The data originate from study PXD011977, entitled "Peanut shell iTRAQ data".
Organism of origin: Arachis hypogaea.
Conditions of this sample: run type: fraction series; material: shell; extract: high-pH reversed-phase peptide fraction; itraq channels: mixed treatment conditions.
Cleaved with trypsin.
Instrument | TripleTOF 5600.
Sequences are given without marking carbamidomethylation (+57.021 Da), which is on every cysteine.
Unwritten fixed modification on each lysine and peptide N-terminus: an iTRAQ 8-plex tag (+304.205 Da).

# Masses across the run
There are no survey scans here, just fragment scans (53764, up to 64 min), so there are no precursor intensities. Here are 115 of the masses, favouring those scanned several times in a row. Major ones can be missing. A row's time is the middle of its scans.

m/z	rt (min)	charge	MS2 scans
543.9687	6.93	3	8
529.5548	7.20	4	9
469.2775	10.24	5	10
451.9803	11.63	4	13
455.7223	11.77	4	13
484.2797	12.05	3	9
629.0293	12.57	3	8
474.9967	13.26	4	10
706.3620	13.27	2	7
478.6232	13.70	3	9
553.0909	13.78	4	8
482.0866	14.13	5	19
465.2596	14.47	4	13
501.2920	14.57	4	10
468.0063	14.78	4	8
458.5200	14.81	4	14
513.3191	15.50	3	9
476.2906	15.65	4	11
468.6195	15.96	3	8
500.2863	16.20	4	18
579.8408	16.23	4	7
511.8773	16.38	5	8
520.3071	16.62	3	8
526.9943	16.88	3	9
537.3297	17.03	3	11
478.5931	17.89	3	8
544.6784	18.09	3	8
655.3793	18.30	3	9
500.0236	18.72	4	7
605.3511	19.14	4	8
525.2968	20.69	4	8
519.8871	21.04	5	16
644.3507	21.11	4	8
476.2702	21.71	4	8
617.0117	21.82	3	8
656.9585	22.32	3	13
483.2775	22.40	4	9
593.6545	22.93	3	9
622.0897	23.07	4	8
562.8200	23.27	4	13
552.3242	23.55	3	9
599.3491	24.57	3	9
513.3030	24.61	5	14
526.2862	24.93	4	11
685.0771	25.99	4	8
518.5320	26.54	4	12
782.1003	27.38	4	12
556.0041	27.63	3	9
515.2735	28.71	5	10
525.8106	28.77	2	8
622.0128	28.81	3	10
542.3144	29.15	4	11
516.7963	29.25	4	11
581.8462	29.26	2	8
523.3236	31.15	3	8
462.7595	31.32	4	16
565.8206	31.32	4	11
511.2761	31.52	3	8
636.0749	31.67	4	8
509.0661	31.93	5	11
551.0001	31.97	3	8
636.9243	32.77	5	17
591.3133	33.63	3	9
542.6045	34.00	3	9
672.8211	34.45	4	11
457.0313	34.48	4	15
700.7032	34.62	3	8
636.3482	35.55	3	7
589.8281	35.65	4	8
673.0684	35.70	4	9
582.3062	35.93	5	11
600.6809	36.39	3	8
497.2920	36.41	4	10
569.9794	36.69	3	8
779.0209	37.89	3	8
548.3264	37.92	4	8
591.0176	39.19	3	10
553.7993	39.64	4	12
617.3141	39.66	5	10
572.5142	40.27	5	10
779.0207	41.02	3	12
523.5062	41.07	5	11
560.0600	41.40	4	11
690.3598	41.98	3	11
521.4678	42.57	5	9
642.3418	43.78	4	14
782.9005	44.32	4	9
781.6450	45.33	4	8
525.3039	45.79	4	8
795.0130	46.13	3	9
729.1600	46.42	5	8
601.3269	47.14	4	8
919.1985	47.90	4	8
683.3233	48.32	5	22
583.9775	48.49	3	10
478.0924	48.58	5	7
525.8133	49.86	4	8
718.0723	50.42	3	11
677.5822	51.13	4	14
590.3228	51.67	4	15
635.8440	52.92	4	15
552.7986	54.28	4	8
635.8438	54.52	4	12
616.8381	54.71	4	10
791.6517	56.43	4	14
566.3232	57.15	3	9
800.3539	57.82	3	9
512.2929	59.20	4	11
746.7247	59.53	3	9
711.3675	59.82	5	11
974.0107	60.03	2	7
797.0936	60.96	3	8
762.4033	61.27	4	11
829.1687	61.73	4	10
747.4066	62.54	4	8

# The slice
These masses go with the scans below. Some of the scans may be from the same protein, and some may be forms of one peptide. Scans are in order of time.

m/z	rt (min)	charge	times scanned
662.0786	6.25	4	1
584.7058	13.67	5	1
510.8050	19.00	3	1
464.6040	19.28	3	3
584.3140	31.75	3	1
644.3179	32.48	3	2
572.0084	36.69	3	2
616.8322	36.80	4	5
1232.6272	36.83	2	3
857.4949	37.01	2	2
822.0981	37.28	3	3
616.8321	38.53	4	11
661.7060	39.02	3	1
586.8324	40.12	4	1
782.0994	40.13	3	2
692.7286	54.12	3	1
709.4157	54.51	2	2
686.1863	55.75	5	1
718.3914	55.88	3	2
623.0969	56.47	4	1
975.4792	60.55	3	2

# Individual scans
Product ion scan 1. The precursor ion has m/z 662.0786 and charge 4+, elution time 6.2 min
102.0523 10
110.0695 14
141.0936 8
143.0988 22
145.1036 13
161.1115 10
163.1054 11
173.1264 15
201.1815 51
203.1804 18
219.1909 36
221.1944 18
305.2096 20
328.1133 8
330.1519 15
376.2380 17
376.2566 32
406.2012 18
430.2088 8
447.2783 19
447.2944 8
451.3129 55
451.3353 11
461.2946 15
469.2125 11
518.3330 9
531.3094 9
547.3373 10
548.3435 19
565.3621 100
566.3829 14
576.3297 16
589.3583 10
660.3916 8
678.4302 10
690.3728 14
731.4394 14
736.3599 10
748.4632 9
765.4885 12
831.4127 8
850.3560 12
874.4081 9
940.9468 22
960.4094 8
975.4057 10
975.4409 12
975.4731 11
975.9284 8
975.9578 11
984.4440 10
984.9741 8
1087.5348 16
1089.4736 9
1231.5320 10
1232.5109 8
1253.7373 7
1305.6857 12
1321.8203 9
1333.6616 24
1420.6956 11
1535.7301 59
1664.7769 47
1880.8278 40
Candidate sequences:
* AAENTQREESDETDSLNK - 0.99
Protein: Molybdate transporter (Ahy_B09g094754, A0A444XCQ8)
Fragment matches: 376.2566 b1 | 447.2944 b2 | 451.3129 y1 | 548.3435 a3 | 565.3621 y2 | 576.3297 b3 | 690.3728 b4 | 748.4632 y4-NH3 | 765.4885 y4 | 874.4081 b13-H2O 2+ | 975.4409 b15-H2O 2+ | 975.9284 b15-NH3 2+ | 984.4440 b15 2+ | 1089.4736 b17-NH3 2+ | 1333.6616 b9 | 1420.6956 b10 | 1535.7301 b11 | 1664.7769 b12 | 1880.8278 b14

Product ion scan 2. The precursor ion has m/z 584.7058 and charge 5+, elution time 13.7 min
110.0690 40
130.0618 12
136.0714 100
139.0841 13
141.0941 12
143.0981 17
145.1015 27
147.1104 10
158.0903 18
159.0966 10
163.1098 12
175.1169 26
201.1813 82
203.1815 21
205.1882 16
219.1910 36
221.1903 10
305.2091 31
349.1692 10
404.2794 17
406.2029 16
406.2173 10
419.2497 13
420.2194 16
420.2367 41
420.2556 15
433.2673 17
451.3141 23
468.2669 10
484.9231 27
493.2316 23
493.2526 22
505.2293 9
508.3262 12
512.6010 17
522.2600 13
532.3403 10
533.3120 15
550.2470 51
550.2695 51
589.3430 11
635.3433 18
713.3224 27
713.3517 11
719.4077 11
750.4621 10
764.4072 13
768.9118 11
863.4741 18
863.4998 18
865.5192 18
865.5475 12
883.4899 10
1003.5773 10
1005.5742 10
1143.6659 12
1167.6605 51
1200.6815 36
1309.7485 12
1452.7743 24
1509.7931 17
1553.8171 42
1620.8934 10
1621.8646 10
Candidate sequences:
* YKNEGHDTIVLAGAEYGSGSSR - 0.99
Protein: aconitate hydratase (Ahy_A08g039624, A0A445BWT0)
Fragment matches: 110.0690 imm H | 158.0903 y1-NH3 | 175.1169 y1 | 305.2091 tag ion | 406.2029 y4 | 468.2669 b1 | 484.9231 b7 3+ | 493.2316 y5 | 550.2470 y6 | 713.3224 y7 | 768.9118 b8-NH3 2+ | 883.4899 b10 2+ | 1143.6659 b4 | 1200.6815 b5 | 1452.7743 b7 | 1553.8171 b8

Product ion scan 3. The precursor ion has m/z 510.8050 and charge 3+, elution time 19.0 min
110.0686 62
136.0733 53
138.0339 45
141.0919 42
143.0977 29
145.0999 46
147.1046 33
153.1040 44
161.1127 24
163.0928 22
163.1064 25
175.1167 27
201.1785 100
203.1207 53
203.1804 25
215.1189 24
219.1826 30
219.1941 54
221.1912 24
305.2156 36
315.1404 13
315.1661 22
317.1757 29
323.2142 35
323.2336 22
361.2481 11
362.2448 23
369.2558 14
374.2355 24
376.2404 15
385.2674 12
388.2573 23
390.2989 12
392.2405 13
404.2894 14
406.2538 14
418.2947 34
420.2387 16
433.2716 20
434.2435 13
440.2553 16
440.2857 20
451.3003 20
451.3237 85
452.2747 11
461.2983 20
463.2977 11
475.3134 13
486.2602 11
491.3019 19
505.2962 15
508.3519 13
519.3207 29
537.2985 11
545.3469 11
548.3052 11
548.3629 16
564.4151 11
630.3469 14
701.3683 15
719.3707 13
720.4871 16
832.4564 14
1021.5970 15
Candidate sequences: unidentified

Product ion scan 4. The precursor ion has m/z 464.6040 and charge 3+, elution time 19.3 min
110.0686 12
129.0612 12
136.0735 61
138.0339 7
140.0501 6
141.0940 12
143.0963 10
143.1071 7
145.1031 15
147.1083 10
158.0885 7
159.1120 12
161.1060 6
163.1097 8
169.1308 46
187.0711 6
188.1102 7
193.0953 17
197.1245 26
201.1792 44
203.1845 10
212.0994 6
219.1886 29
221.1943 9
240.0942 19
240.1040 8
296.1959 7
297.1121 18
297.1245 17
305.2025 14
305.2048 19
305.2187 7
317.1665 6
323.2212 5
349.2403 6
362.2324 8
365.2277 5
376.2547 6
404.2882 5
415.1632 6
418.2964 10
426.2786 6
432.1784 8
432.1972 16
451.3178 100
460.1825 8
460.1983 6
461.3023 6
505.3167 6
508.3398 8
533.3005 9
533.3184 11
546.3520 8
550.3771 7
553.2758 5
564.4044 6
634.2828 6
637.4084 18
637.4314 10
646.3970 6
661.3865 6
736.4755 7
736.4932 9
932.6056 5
Candidate sequences: no confident match

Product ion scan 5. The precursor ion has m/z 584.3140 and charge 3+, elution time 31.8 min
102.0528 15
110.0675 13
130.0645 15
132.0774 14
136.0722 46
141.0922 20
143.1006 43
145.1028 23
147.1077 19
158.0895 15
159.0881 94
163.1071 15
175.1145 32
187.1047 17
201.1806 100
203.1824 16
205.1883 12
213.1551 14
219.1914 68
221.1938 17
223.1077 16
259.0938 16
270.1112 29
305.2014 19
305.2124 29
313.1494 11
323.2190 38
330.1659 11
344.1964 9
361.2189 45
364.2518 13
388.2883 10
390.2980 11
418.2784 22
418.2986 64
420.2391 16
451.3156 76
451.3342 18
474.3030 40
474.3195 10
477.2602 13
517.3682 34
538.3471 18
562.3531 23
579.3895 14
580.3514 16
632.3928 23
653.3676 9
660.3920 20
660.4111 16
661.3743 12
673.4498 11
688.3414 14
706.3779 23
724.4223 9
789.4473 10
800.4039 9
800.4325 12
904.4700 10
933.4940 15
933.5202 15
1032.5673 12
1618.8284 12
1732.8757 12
Candidate sequences:
* IVDTNDEWISVR - 0.99
Protein: beta-ketoacyl-[acyl-carrier-protein] synthase III (Ahy_A09g046709, A0A445BQK3)
Fragment matches: 158.0895 y1-NH3 | 305.2124 tag ion | 344.1964 y3-NH3 | 361.2189 y3 | 390.2980 a1 | 418.2986 b1 | 474.3030 y4 | 517.3682 b2 | 632.3928 b3 | 660.3920 y5 | 904.4700 y7

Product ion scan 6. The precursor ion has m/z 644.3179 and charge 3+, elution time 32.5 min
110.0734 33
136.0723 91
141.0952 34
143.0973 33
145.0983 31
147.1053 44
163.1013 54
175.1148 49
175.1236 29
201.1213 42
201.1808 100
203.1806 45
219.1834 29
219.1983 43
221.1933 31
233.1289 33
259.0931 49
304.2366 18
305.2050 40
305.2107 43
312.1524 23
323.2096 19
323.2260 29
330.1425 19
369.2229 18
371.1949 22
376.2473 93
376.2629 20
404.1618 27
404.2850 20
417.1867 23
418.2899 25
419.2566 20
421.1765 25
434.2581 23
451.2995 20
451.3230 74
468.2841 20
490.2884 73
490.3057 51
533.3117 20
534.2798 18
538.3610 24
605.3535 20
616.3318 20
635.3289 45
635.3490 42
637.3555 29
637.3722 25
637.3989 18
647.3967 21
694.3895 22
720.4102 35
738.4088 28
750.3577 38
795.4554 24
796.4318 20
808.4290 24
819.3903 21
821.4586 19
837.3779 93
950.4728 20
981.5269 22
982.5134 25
Candidate sequences:
* ANFTGADLSDTLMDR - 0.99
Protein: Thylakoid lumenal protein (Ahy_A05g025837, A0A444Z8Z4)
Fragment matches: 305.2107 tag ion | 376.2473 b1 | 404.1618 y3-NH3 | 490.2884 b2 | 534.2798 y4 | 635.3289 y5 | 637.3555 b3 | 720.4102 b4-H2O | 738.4088 b4 | 750.3577 y6 | 837.3779 y7 | 950.4728 y8

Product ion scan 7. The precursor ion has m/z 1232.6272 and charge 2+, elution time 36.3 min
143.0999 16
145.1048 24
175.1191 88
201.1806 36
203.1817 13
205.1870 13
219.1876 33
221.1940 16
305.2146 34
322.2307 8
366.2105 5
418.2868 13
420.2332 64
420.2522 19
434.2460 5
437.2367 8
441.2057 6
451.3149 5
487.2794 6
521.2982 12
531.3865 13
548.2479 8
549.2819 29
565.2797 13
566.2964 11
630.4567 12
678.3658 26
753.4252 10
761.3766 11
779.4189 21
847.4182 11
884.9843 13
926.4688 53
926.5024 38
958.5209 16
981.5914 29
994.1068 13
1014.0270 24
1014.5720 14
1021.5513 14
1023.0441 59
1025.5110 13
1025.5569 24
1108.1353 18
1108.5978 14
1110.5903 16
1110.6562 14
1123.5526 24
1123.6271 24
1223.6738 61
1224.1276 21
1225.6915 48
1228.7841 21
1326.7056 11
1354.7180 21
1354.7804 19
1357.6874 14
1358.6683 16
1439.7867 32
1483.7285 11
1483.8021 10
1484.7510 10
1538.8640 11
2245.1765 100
Candidate sequences:
* DEKEESLVFTLQFDR - 0.99
Protein: Tyrosinase copper-binding domain-containing protein (Ahy_A03g010959, A0A445DP80)
Fragment matches: 175.1191 y1 | 305.2146 tag ion | 420.2332 b1 | 548.2479 y4-NH3 | 549.2819 b2 | 565.2797 y4 | 678.3658 y5 | 779.4189 y6 | 884.9843 b10-H2O 2+ | 926.4688 y7 | 958.5209 y13 2+ | 981.5914 b3 | 1014.0270 y14-H2O 2+ | 1014.5720 b12 2+ | 1023.0441 y14 2+ | 1025.5569 y8 | 1223.6738 prec-H2O 2+ | 1224.1276 prec-NH3 2+ | 1326.7056 b6 | 1354.7180 y11 | 1439.7867 b7 | 1483.7285 y12 | 1538.8640 b8

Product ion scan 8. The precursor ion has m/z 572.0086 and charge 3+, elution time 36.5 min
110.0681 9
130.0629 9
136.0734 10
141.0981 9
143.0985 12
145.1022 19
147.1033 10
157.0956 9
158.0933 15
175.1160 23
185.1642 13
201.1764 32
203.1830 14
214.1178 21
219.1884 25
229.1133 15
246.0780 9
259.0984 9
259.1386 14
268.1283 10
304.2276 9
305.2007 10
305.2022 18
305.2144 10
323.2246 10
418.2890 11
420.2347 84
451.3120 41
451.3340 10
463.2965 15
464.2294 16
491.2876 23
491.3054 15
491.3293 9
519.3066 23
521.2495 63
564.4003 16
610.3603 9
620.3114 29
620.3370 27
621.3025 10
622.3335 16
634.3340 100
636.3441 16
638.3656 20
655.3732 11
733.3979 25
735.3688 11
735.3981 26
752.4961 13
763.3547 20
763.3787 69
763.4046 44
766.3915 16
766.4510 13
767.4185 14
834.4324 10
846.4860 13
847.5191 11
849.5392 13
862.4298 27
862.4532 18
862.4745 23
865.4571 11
Candidate sequences:
* WFQVPSTIK - 0.90
Protein: Molybdate transporter (Ahy_B09g094754, A0A444XCQ8)
Fragment matches: 305.2144 tag ion | 451.3120 y1 | 463.2965 a1 | 491.2876 b1 | 564.4003 y2 | 610.3603 a2 | 638.3656 b2 | 752.4961 y4 | 849.5392 y5

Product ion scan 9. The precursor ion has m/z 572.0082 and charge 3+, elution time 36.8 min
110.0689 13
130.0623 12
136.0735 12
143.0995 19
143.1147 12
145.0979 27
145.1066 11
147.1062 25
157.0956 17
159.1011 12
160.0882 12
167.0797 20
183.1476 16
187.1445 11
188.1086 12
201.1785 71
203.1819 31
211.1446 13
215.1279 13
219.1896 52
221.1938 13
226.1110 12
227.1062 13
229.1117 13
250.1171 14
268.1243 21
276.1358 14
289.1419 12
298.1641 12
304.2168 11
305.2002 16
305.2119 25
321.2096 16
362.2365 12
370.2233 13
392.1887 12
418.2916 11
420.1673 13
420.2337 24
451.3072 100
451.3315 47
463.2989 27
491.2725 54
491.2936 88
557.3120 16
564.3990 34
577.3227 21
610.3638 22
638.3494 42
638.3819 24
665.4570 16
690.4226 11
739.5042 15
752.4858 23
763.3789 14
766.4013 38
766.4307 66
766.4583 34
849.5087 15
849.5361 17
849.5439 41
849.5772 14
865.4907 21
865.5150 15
Same precursor as scan 8 and at about the same time. Recurring here: scan 8's b1, y2, y4 and y5.
Candidate sequences:
* WFQVPSTIK - 0.99
Protein: Molybdate transporter (Ahy_B09g094754, A0A444XCQ8)
Fragment matches: 305.2119 tag ion | 463.2989 a1 | 491.2936 b1 | 564.3990 y2 | 610.3638 a2 | 638.3494 b2 | 665.4570 y3 | 752.4858 y4 | 766.4307 b3 | 849.5361 y5 | 865.4907 b4

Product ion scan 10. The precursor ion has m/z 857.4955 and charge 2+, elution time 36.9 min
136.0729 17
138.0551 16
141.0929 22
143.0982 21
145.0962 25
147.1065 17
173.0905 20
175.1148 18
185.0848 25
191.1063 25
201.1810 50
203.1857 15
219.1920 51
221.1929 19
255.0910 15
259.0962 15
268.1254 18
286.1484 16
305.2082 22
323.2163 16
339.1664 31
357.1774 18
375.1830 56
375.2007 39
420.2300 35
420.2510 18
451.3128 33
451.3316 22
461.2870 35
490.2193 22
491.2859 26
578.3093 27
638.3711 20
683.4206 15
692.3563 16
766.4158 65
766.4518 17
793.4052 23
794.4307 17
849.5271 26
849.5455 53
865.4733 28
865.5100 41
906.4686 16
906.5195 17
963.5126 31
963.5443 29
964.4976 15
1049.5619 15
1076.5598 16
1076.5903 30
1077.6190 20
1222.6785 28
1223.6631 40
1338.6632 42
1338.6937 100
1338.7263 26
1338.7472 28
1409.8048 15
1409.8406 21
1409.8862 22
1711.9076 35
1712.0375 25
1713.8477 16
The same neutral mass as scan 9, at another charge and at about the same time. Shared peaks include that scan's b1, b3, b4 and y5.
Candidate sequences:
* WFQVPSTIK - 0.90
Protein: Molybdate transporter (Ahy_B09g094754, A0A444XCQ8)
Fragment matches: 305.2082 tag ion | 451.3128 y1 | 491.2859 b1 | 766.4158 b3 | 849.5271 y5 | 865.4733 b4 | 1049.5619 b6

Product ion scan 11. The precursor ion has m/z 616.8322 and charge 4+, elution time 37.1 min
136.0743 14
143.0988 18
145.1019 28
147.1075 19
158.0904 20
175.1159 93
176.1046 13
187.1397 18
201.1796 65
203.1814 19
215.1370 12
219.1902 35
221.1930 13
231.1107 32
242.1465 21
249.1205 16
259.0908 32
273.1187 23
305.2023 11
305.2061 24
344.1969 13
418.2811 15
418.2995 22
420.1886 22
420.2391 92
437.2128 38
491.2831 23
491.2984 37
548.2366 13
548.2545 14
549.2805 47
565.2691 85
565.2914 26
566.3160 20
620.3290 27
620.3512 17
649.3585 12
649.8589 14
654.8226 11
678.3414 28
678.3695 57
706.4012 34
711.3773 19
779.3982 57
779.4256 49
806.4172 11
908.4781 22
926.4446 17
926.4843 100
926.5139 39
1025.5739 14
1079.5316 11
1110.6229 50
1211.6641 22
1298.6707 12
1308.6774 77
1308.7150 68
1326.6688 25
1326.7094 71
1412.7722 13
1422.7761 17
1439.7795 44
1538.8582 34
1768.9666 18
Same neutral mass as scan 7, in a different charge state. Shared peaks include scan 7's b2, b6, b7, b8, y1, y4, y5 and y7.
Candidate sequences:
* DEKEESLVFTLQFDR - 0.99
Protein: Tyrosinase copper-binding domain-containing protein (Ahy_A03g010959, A0A445DP80)
Fragment matches: 158.0904 y1-NH3 | 175.1159 y1 | 215.1370 int(TL) | 231.1107 int(FT-H2O) | 249.1205 int(FT) | 259.0908 int(EE) | 273.1187 y2-NH3 | 420.1886 y3-NH3 | 420.2391 b1 | 437.2128 y3 | 491.2984 b3 2+ | 548.2545 y4-NH3 | 549.2805 b2 | 565.2691 y4 | 620.3290 b5 2+ | 678.3695 y5 | 711.3773 b7-H2O 2+ | 779.3982 y6 | 908.4781 y7-H2O | 926.4843 y7 | 1110.6229 b4 | 1308.6774 b6-H2O | 1326.7094 b6 | 1422.7761 b7-NH3 | 1439.7795 b7 | 1538.8582 b8 | 1768.9666 b10-H2O

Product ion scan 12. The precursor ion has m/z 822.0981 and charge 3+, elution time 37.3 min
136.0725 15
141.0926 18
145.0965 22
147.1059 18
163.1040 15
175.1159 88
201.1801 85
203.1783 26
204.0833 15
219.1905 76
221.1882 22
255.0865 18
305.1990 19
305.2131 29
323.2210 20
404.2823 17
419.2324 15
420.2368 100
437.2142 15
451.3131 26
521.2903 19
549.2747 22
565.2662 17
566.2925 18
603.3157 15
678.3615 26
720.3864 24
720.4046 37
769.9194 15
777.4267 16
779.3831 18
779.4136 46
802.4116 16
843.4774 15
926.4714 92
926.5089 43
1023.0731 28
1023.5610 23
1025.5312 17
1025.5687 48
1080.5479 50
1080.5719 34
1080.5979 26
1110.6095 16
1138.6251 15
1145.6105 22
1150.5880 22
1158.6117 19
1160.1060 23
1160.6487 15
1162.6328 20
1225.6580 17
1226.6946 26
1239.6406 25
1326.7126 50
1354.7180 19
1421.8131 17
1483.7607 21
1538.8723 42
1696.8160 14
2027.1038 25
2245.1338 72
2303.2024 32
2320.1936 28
Same neutral mass as scan 11, at another charge and at about the same time. The peaks in common include scan 11's b6, b8, y1, y3, y4, y5, y6 and y7.
Candidate sequences:
* DEKEESLVFTLQFDR - 0.99
Protein: Tyrosinase copper-binding domain-containing protein (Ahy_A03g010959, A0A445DP80)
Fragment matches: 175.1159 y1 | 305.2131 tag ion | 420.2368 b1 | 437.2142 y3 | 521.2903 a2 | 549.2747 b2 | 565.2662 y4 | 678.3615 y5 | 720.4046 b7 2+ | 769.9194 b8 2+ | 779.4136 y6 | 843.4774 b9 2+ | 926.4714 y7 | 1025.5312 y8 | 1110.6095 b4 | 1138.6251 y9 | 1145.6105 b14 2+ | 1225.6580 y10 | 1326.7126 b6 | 1354.7180 y11 | 1483.7607 y12 | 1538.8723 b8 | 2027.1038 y14-H2O

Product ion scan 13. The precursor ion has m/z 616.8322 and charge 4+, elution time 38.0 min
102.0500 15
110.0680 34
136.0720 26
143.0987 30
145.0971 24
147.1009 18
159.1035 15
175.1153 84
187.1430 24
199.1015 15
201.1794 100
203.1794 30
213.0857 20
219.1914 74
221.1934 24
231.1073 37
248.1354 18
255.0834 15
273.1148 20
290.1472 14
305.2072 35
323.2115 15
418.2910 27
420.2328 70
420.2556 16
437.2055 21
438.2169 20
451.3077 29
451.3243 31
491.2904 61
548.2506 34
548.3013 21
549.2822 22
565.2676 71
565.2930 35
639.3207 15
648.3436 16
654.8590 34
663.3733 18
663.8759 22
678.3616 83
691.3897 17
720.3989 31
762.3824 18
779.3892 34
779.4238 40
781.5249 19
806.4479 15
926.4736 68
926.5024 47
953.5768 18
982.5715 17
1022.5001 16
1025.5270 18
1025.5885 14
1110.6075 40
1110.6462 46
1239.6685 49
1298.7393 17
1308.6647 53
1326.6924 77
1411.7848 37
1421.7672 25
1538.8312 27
Same precursor as scan 11. The peaks in common include scan 11's b6, b8, y1, y3, y4, y5, y6 and y7.
Candidate sequences:
* DEKEESLVFTLQFDR - 0.99
Protein: Tyrosinase copper-binding domain-containing protein (Ahy_A03g010959, A0A445DP80)
Fragment matches: 175.1153 y1 | 273.1148 y2-NH3 | 290.1472 y2 | 420.2328 b1 | 437.2055 y3 | 491.2904 b3 2+ | 548.2506 y4-NH3 | 549.2822 b2 | 565.2676 y4 | 654.8590 b6-H2O 2+ | 678.3616 y5 | 691.3897 int(EKE) | 720.3989 b7 2+ | 762.3824 y6-NH3 | 779.3892 y6 | 926.4736 y7 | 953.5768 a3 | 1025.5270 y8 | 1110.6075 b4 | 1239.6685 b5 | 1308.6647 b6-H2O | 1326.6924 b6 | 1421.7672 b7-H2O | 1538.8312 b8

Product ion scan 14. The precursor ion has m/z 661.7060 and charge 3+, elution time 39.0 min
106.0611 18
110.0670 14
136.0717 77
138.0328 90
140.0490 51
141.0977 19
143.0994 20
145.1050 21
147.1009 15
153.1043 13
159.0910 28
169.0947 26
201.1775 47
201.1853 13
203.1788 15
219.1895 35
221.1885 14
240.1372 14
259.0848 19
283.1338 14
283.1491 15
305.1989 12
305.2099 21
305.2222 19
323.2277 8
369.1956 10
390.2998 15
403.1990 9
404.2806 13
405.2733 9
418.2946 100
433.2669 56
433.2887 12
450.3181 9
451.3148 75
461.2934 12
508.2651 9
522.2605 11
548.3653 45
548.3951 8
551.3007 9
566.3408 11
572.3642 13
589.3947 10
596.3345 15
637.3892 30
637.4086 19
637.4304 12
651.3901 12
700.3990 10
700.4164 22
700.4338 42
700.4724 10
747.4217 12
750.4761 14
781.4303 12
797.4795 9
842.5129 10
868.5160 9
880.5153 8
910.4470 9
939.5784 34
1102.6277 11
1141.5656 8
Candidate sequences:
* LPGQPAAYMIWK - 0.99
Protein: Histone-lysine N-methyltransferase (Ahy_B06g083715, A0A444YQF6)
Fragment matches: 159.0910 imm W | 305.2099 tag ion | 390.2998 a1 | 418.2946 b1 | 451.3148 y1 | 522.2605 int(PGQPAA) | 572.3642 b3 | 637.3892 y2 | 700.4338 b4 | 750.4761 y3 | 797.4795 b5 | 868.5160 b6 | 1102.6277 b8

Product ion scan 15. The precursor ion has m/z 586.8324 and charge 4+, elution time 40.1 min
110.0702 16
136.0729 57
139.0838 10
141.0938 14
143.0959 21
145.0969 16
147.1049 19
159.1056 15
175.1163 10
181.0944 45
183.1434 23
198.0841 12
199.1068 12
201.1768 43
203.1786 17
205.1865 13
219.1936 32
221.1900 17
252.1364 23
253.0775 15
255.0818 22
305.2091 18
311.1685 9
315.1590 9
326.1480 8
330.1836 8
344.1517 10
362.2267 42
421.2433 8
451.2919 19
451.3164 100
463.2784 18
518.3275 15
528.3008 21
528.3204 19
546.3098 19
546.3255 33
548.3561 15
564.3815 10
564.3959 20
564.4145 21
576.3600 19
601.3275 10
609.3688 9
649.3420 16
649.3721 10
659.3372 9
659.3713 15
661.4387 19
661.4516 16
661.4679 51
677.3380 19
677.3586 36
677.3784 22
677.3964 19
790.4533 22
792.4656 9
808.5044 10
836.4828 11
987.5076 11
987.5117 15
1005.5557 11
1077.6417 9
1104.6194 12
Candidate sequences:
* GPSMIQSVYPTAFPLK - 0.99
Protein: Glyoxylate/succinic semialdehyde reductase (Ahy_A08g038966, A0A445BUV7)
Fragment matches: 136.0729 imm Y | 305.2091 tag ion | 451.3164 y1 | 518.3275 a3 | 528.3008 b3-H2O | 546.3255 b3 | 564.3959 y2 | 659.3372 b4-H2O | 661.4516 y3 | 677.3586 b4 | 790.4533 b5 | 987.5117 b7-H2O | 1077.6417 y7 | 1104.6194 b8

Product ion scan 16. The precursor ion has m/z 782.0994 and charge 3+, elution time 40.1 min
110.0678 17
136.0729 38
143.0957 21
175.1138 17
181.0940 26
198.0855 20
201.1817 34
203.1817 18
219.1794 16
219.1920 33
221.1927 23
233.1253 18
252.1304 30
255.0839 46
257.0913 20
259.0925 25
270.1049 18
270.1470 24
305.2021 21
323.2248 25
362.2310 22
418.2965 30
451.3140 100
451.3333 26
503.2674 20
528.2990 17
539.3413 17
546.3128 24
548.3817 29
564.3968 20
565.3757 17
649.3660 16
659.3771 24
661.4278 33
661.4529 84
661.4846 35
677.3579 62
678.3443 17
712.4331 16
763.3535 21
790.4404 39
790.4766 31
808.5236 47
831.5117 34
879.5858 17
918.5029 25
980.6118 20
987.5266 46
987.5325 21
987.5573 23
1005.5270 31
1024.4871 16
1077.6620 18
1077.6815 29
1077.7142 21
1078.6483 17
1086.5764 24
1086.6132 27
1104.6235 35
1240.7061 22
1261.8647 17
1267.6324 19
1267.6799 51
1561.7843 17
Same neutral mass as scan 15, in a different charge state and at about the same time. The peaks in common include scan 15's b3, b4, b5, b8, y1, y2, y3 and y7.
Candidate sequences:
* GPSMIQSVYPTAFPLK - 0.99
Protein: Glyoxylate/succinic semialdehyde reductase (Ahy_A08g038966, A0A445BUV7)
Fragment matches: 136.0729 imm Y | 362.2310 b1 | 451.3140 y1 | 528.2990 b3-H2O | 539.3413 y7 2+ | 546.3128 b3 | 564.3968 y2 | 649.3660 a4 | 661.4529 y3 | 677.3579 b4 | 790.4404 b5 | 808.5236 y4 | 918.5029 b6 | 980.6118 y6 | 987.5266 b7-H2O | 1005.5270 b7 | 1077.6620 y7 | 1086.5764 b8-H2O | 1104.6235 b8 | 1240.7061 y8 | 1267.6799 b9

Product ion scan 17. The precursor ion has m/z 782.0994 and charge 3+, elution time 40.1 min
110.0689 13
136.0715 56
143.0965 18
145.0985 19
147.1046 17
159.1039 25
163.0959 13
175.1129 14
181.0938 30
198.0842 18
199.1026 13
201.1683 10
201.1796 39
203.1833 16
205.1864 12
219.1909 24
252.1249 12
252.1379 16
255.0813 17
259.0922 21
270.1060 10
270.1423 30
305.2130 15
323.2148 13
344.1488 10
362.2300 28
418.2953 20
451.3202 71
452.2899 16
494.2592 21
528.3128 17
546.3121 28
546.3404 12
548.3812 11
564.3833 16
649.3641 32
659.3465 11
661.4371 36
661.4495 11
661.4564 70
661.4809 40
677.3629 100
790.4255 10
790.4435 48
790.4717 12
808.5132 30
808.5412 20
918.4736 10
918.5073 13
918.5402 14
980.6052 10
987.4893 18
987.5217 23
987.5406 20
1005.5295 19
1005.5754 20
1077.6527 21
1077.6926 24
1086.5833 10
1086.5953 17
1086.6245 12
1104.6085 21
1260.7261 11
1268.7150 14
Same precursor as scan 16 and at about the same time. Shared peaks include scan 16's b6, b7, b8, y1, y3, y4, y6 and y7.
Candidate sequences:
* GPSMIQSVYPTAFPLK - 0.99
Protein: Glyoxylate/succinic semialdehyde reductase (Ahy_A08g038966, A0A445BUV7)
Fragment matches: 270.1423 int(PTA) | 305.2130 tag ion | 362.2300 b1 | 451.3202 y1 | 528.3128 b3-H2O | 546.3121 b3 | 649.3641 a4 | 659.3465 b4-H2O | 661.4564 y3 | 677.3629 b4 | 790.4435 b5 | 808.5132 y4 | 918.5073 b6 | 980.6052 y6 | 987.5217 b7-H2O | 1005.5295 b7 | 1077.6527 y7 | 1086.5953 b8-H2O | 1104.6085 b8

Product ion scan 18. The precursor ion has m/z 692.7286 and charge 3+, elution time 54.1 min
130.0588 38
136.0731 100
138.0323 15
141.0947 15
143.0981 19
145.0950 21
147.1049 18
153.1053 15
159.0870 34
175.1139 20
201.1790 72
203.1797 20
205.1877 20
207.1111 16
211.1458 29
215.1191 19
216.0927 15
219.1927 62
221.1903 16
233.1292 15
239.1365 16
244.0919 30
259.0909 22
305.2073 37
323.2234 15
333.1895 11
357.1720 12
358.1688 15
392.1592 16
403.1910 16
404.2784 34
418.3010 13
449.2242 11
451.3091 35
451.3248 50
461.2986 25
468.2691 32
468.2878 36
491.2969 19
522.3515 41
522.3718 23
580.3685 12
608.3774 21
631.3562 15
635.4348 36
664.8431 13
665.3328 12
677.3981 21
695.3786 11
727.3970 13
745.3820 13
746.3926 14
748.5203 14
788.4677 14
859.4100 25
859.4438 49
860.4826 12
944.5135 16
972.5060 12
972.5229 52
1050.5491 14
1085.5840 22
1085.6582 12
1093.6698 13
Candidate sequences:
* YYNNLINELLAK - 0.99
Protein: Beta-glucosidase (Ahy_B05g074347, A0A444YYP2)
Fragment matches: 136.0731 imm Y | 357.1720 int(INE) | 451.3248 y1 | 468.2691 b1 | 522.3515 y2 | 635.4348 y3 | 745.3820 b3 | 748.5203 y4 | 859.4100 b4 | 944.5135 a5 | 972.5060 b5 | 1085.5840 b6

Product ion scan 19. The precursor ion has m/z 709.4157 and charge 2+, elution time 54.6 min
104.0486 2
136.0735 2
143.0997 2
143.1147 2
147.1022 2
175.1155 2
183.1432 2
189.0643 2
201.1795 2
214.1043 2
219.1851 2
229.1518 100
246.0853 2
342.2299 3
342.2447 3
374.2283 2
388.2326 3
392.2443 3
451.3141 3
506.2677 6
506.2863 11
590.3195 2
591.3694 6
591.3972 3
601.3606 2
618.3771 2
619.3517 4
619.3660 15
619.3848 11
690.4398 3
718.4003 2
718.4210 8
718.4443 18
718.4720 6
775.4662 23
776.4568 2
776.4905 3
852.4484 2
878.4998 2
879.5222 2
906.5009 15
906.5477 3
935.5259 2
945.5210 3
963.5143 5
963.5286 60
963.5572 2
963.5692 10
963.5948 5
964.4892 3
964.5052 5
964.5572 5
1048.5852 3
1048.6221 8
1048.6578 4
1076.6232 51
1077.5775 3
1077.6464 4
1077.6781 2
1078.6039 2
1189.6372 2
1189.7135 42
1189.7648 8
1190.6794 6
Candidate sequences:
* SNLVGMGIIPL - 0.99
Protein: aconitate hydratase (Ahy_A08g039624, A0A445BWT0)
Fragment matches: 229.1518 y2 | 342.2447 y3 | 392.2443 b1 | 506.2863 b2 | 591.3694 a3 | 601.3606 b3-H2O | 619.3660 b3 | 718.4443 b4 | 775.4662 b5 | 906.5009 b6 | 945.5210 b7-H2O | 963.5286 b7 | 1048.6221 a8 | 1076.6232 b8 | 1189.7135 b9

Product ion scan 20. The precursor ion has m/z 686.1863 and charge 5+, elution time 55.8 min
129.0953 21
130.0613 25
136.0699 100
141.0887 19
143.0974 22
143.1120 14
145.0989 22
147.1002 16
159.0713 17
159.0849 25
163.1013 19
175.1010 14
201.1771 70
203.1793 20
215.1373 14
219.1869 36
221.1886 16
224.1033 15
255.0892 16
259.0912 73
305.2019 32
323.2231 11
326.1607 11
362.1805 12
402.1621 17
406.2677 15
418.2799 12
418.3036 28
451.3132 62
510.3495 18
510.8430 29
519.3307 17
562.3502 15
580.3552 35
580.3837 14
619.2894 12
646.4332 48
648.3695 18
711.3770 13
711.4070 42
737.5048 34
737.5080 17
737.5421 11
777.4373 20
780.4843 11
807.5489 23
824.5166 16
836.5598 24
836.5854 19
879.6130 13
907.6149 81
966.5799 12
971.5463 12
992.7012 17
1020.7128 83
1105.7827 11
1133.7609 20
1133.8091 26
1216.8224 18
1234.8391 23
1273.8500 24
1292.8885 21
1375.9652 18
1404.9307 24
Candidate sequences:
* KVALITGITGQDGSYLTEFLMEK - 0.99
Protein: GDP-mannose 4,6-dehydratase (Ahy_Scaffold1g106663, A0A444WR57)
Fragment matches: 402.1621 int(TGQD) | 451.3132 y1 | 562.3502 y2-H2O | 580.3552 y2 | 646.4332 b7 2+ | 711.4070 y3 | 737.5080 b1 | 836.5854 b2 | 879.6130 a3 | 907.6149 b3 | 966.5799 b14-H2O 2+ | 971.5463 y5 | 992.7012 a4 | 1020.7128 b4 | 1133.8091 b5 | 1216.8224 b6-H2O | 1234.8391 b6 | 1273.8500 b7-H2O | 1404.9307 b8

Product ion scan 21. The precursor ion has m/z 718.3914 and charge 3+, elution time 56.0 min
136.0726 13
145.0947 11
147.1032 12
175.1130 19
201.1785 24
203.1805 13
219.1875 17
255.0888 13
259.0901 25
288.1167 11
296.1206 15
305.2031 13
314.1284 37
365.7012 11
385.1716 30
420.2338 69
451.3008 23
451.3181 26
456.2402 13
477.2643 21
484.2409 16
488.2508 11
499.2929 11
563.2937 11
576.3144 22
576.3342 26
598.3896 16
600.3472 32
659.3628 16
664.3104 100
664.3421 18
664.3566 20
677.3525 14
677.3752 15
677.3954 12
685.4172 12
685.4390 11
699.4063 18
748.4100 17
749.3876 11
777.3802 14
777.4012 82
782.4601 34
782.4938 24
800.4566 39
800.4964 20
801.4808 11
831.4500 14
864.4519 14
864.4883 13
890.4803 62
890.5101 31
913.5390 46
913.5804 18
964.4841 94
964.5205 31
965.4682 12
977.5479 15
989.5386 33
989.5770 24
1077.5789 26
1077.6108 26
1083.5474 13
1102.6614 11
Candidate sequences:
* N(deam)GVTATDLVLTVTQM(ox)LR - 0.99
Protein: aconitate hydratase (Ahy_A08g039624, A0A445BWT0)
Fragment matches: 288.1167 int(ATD) | 420.2338 b1 | 477.2643 b2 | 499.2929 y4-CH4SO | 563.2937 y4 | 576.3342 b3 | 600.3472 y5-CH4SO | 659.3628 b4-H2O | 664.3421 y5 | 677.3752 b4 | 748.4100 b5 | 800.4566 y7-CH4SO | 831.4500 b6-H2O | 864.4519 y7 | 913.5390 y8-CH4SO | 964.4841 b7 | 977.5479 y8 | 1077.5789 b8

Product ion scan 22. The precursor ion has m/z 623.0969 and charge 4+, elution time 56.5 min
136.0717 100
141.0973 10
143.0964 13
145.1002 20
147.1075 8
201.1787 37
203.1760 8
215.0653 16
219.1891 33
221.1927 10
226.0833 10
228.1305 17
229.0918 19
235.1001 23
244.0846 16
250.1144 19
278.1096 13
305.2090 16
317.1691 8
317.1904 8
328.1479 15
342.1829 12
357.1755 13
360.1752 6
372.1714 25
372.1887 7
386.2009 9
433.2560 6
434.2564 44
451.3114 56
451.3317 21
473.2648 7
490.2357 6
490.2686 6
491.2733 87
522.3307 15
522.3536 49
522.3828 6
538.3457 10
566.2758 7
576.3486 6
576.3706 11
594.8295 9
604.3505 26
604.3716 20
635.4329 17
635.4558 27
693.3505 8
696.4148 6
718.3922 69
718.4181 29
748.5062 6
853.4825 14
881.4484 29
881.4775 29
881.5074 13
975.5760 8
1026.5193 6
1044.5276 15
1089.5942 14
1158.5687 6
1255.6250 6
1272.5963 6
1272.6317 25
Against scan 18, the neutral mass is about 413.19 Da heavier. Shared peaks include that scan's y2 and y3. Shifted by that mass: that scan's b1 to 881.4775 (b5 here), b3 to 1158.5687 (b7 here), b4 to 1272.6317 (b8 here).
Candidate sequences:
* EGINYYNNLINELLAK - 0.99
Protein: Beta-glucosidase (Ahy_B05g074347, A0A444YYP2)
Fragment matches: 305.2090 tag ion | 357.1755 int(INE) | 434.2564 b1 | 451.3114 y1 | 473.2648 b2-H2O | 491.2733 b2 | 522.3536 y2 | 576.3706 a3 | 604.3505 b3 | 635.4329 y3 | 718.3922 b4 | 881.4775 b5 | 1026.5193 b6-H2O | 1044.5276 b6 | 1158.5687 b7 | 1272.6317 b8

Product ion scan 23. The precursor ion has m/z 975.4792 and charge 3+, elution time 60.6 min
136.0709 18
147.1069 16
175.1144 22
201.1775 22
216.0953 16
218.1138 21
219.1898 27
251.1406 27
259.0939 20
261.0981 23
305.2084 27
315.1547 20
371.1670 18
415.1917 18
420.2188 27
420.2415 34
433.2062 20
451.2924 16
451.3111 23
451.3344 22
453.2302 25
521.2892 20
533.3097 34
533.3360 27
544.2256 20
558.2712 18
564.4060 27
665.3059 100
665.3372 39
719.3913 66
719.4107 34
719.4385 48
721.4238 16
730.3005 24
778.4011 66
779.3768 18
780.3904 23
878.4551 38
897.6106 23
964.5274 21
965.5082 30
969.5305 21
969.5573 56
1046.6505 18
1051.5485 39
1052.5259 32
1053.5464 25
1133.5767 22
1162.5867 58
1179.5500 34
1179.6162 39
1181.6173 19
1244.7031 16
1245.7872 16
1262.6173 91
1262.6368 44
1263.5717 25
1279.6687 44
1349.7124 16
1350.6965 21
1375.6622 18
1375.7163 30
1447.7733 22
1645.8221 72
Candidate sequences:
* DIWPSTEEIAQAVQ(deam)SSVLPDMFR - 0.30
* DIWPSTEEIAQ(deam)AVQSSVLPDMFR - 0.10
* none of these - 0.60
The fragments leave the site open.
Protein: aconitate hydratase (Ahy_A08g039624, A0A445BWT0), if the peptide is right
Fragment matches (first sequence): 420.2415 b1 | 453.2302 y3 | 544.2256 int(PSTEE) | 665.3059 y5 | 719.4107 b3 | 778.4011 y6 | 1133.5767 b7 | 1262.6173 b8 | 1350.6965 y12 | 1375.7163 b9 | 1645.8221 b12

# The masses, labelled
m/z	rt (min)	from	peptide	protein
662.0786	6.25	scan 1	AAENTQREESDETDSLNK	Molybdate transporter (A0A444XCQ8)
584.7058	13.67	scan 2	YKNEGHDTIVLAGAEYGSGSSR	aconitate hydratase (A0A445BWT0)
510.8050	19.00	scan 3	unlabelled	-
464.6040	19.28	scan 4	unlabelled	-
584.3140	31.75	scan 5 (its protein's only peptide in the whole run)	IVDTNDEWISVR	beta-ketoacyl-[acyl-carrier-protein] synthase III (A0A445BQK3) (rests on one peptide)
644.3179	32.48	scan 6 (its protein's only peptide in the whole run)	ANFTGADLSDTLMDR	Thylakoid lumenal protein (A0A444Z8Z4) (rests on one peptide)
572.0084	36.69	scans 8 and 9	WFQVPSTIK	Molybdate transporter (A0A444XCQ8)
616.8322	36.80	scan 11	DEKEESLVFTLQFDR	Tyrosinase copper-binding domain-containing protein (A0A445DP80)
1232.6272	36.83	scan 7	DEKEESLVFTLQFDR	Tyrosinase copper-binding domain-containing protein (A0A445DP80)
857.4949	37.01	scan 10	WFQVPSTIK	Molybdate transporter (A0A444XCQ8)
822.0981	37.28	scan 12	DEKEESLVFTLQFDR	Tyrosinase copper-binding domain-containing protein (A0A445DP80)
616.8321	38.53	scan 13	DEKEESLVFTLQFDR	Tyrosinase copper-binding domain-containing protein (A0A445DP80)
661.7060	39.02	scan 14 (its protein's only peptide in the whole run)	LPGQPAAYMIWK	Histone-lysine N-methyltransferase (A0A444YQF6) (rests on one peptide)
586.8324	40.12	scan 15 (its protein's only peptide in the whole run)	GPSMIQSVYPTAFPLK	Glyoxylate/succinic semialdehyde reductase (A0A445BUV7) (rests on one peptide)
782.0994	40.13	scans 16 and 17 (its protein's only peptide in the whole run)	GPSMIQSVYPTAFPLK	Glyoxylate/succinic semialdehyde reductase (A0A445BUV7) (rests on one peptide)
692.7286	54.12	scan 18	YYNNLINELLAK	Beta-glucosidase (A0A444YYP2)
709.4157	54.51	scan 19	SNLVGMGIIPL	aconitate hydratase (A0A445BWT0)
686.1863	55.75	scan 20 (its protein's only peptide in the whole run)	KVALITGITGQDGSYLTEFLMEK	GDP-mannose 4,6-dehydratase (A0A444WR57) (rests on one peptide)
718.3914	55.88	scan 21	N(deam)GVTATDLVLTVTQM(ox)LR	aconitate hydratase (A0A445BWT0)
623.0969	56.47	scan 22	EGINYYNNLINELLAK	Beta-glucosidase (A0A444YYP2)
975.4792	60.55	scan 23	DIWPSTEEIAQAVQ(deam)SSVLPDMFR (only a guess)	aconitate hydratase (A0A445BWT0), if the peptide is right

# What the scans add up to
- Scans 1, 8, 9 and 10: 2 peptides of Molybdate transporter (Ahy_B09g094754, A0A444XCQ8). These scans cover residues 24-32 and 209-226 of its 481 residues.
- Scans 2, 19 and 21: 3 peptides of aconitate hydratase (Ahy_A08g039624, A0A445BWT0). These scans cover residues 350-366, 867-888 and 914-924 of its 1001 residues. Scan 23 may belong here too.
- Scans 18 and 22: 2 peptides of Beta-glucosidase (Ahy_B05g074347, A0A444YYP2). These scans cover residues 138-153 of its 525 residues.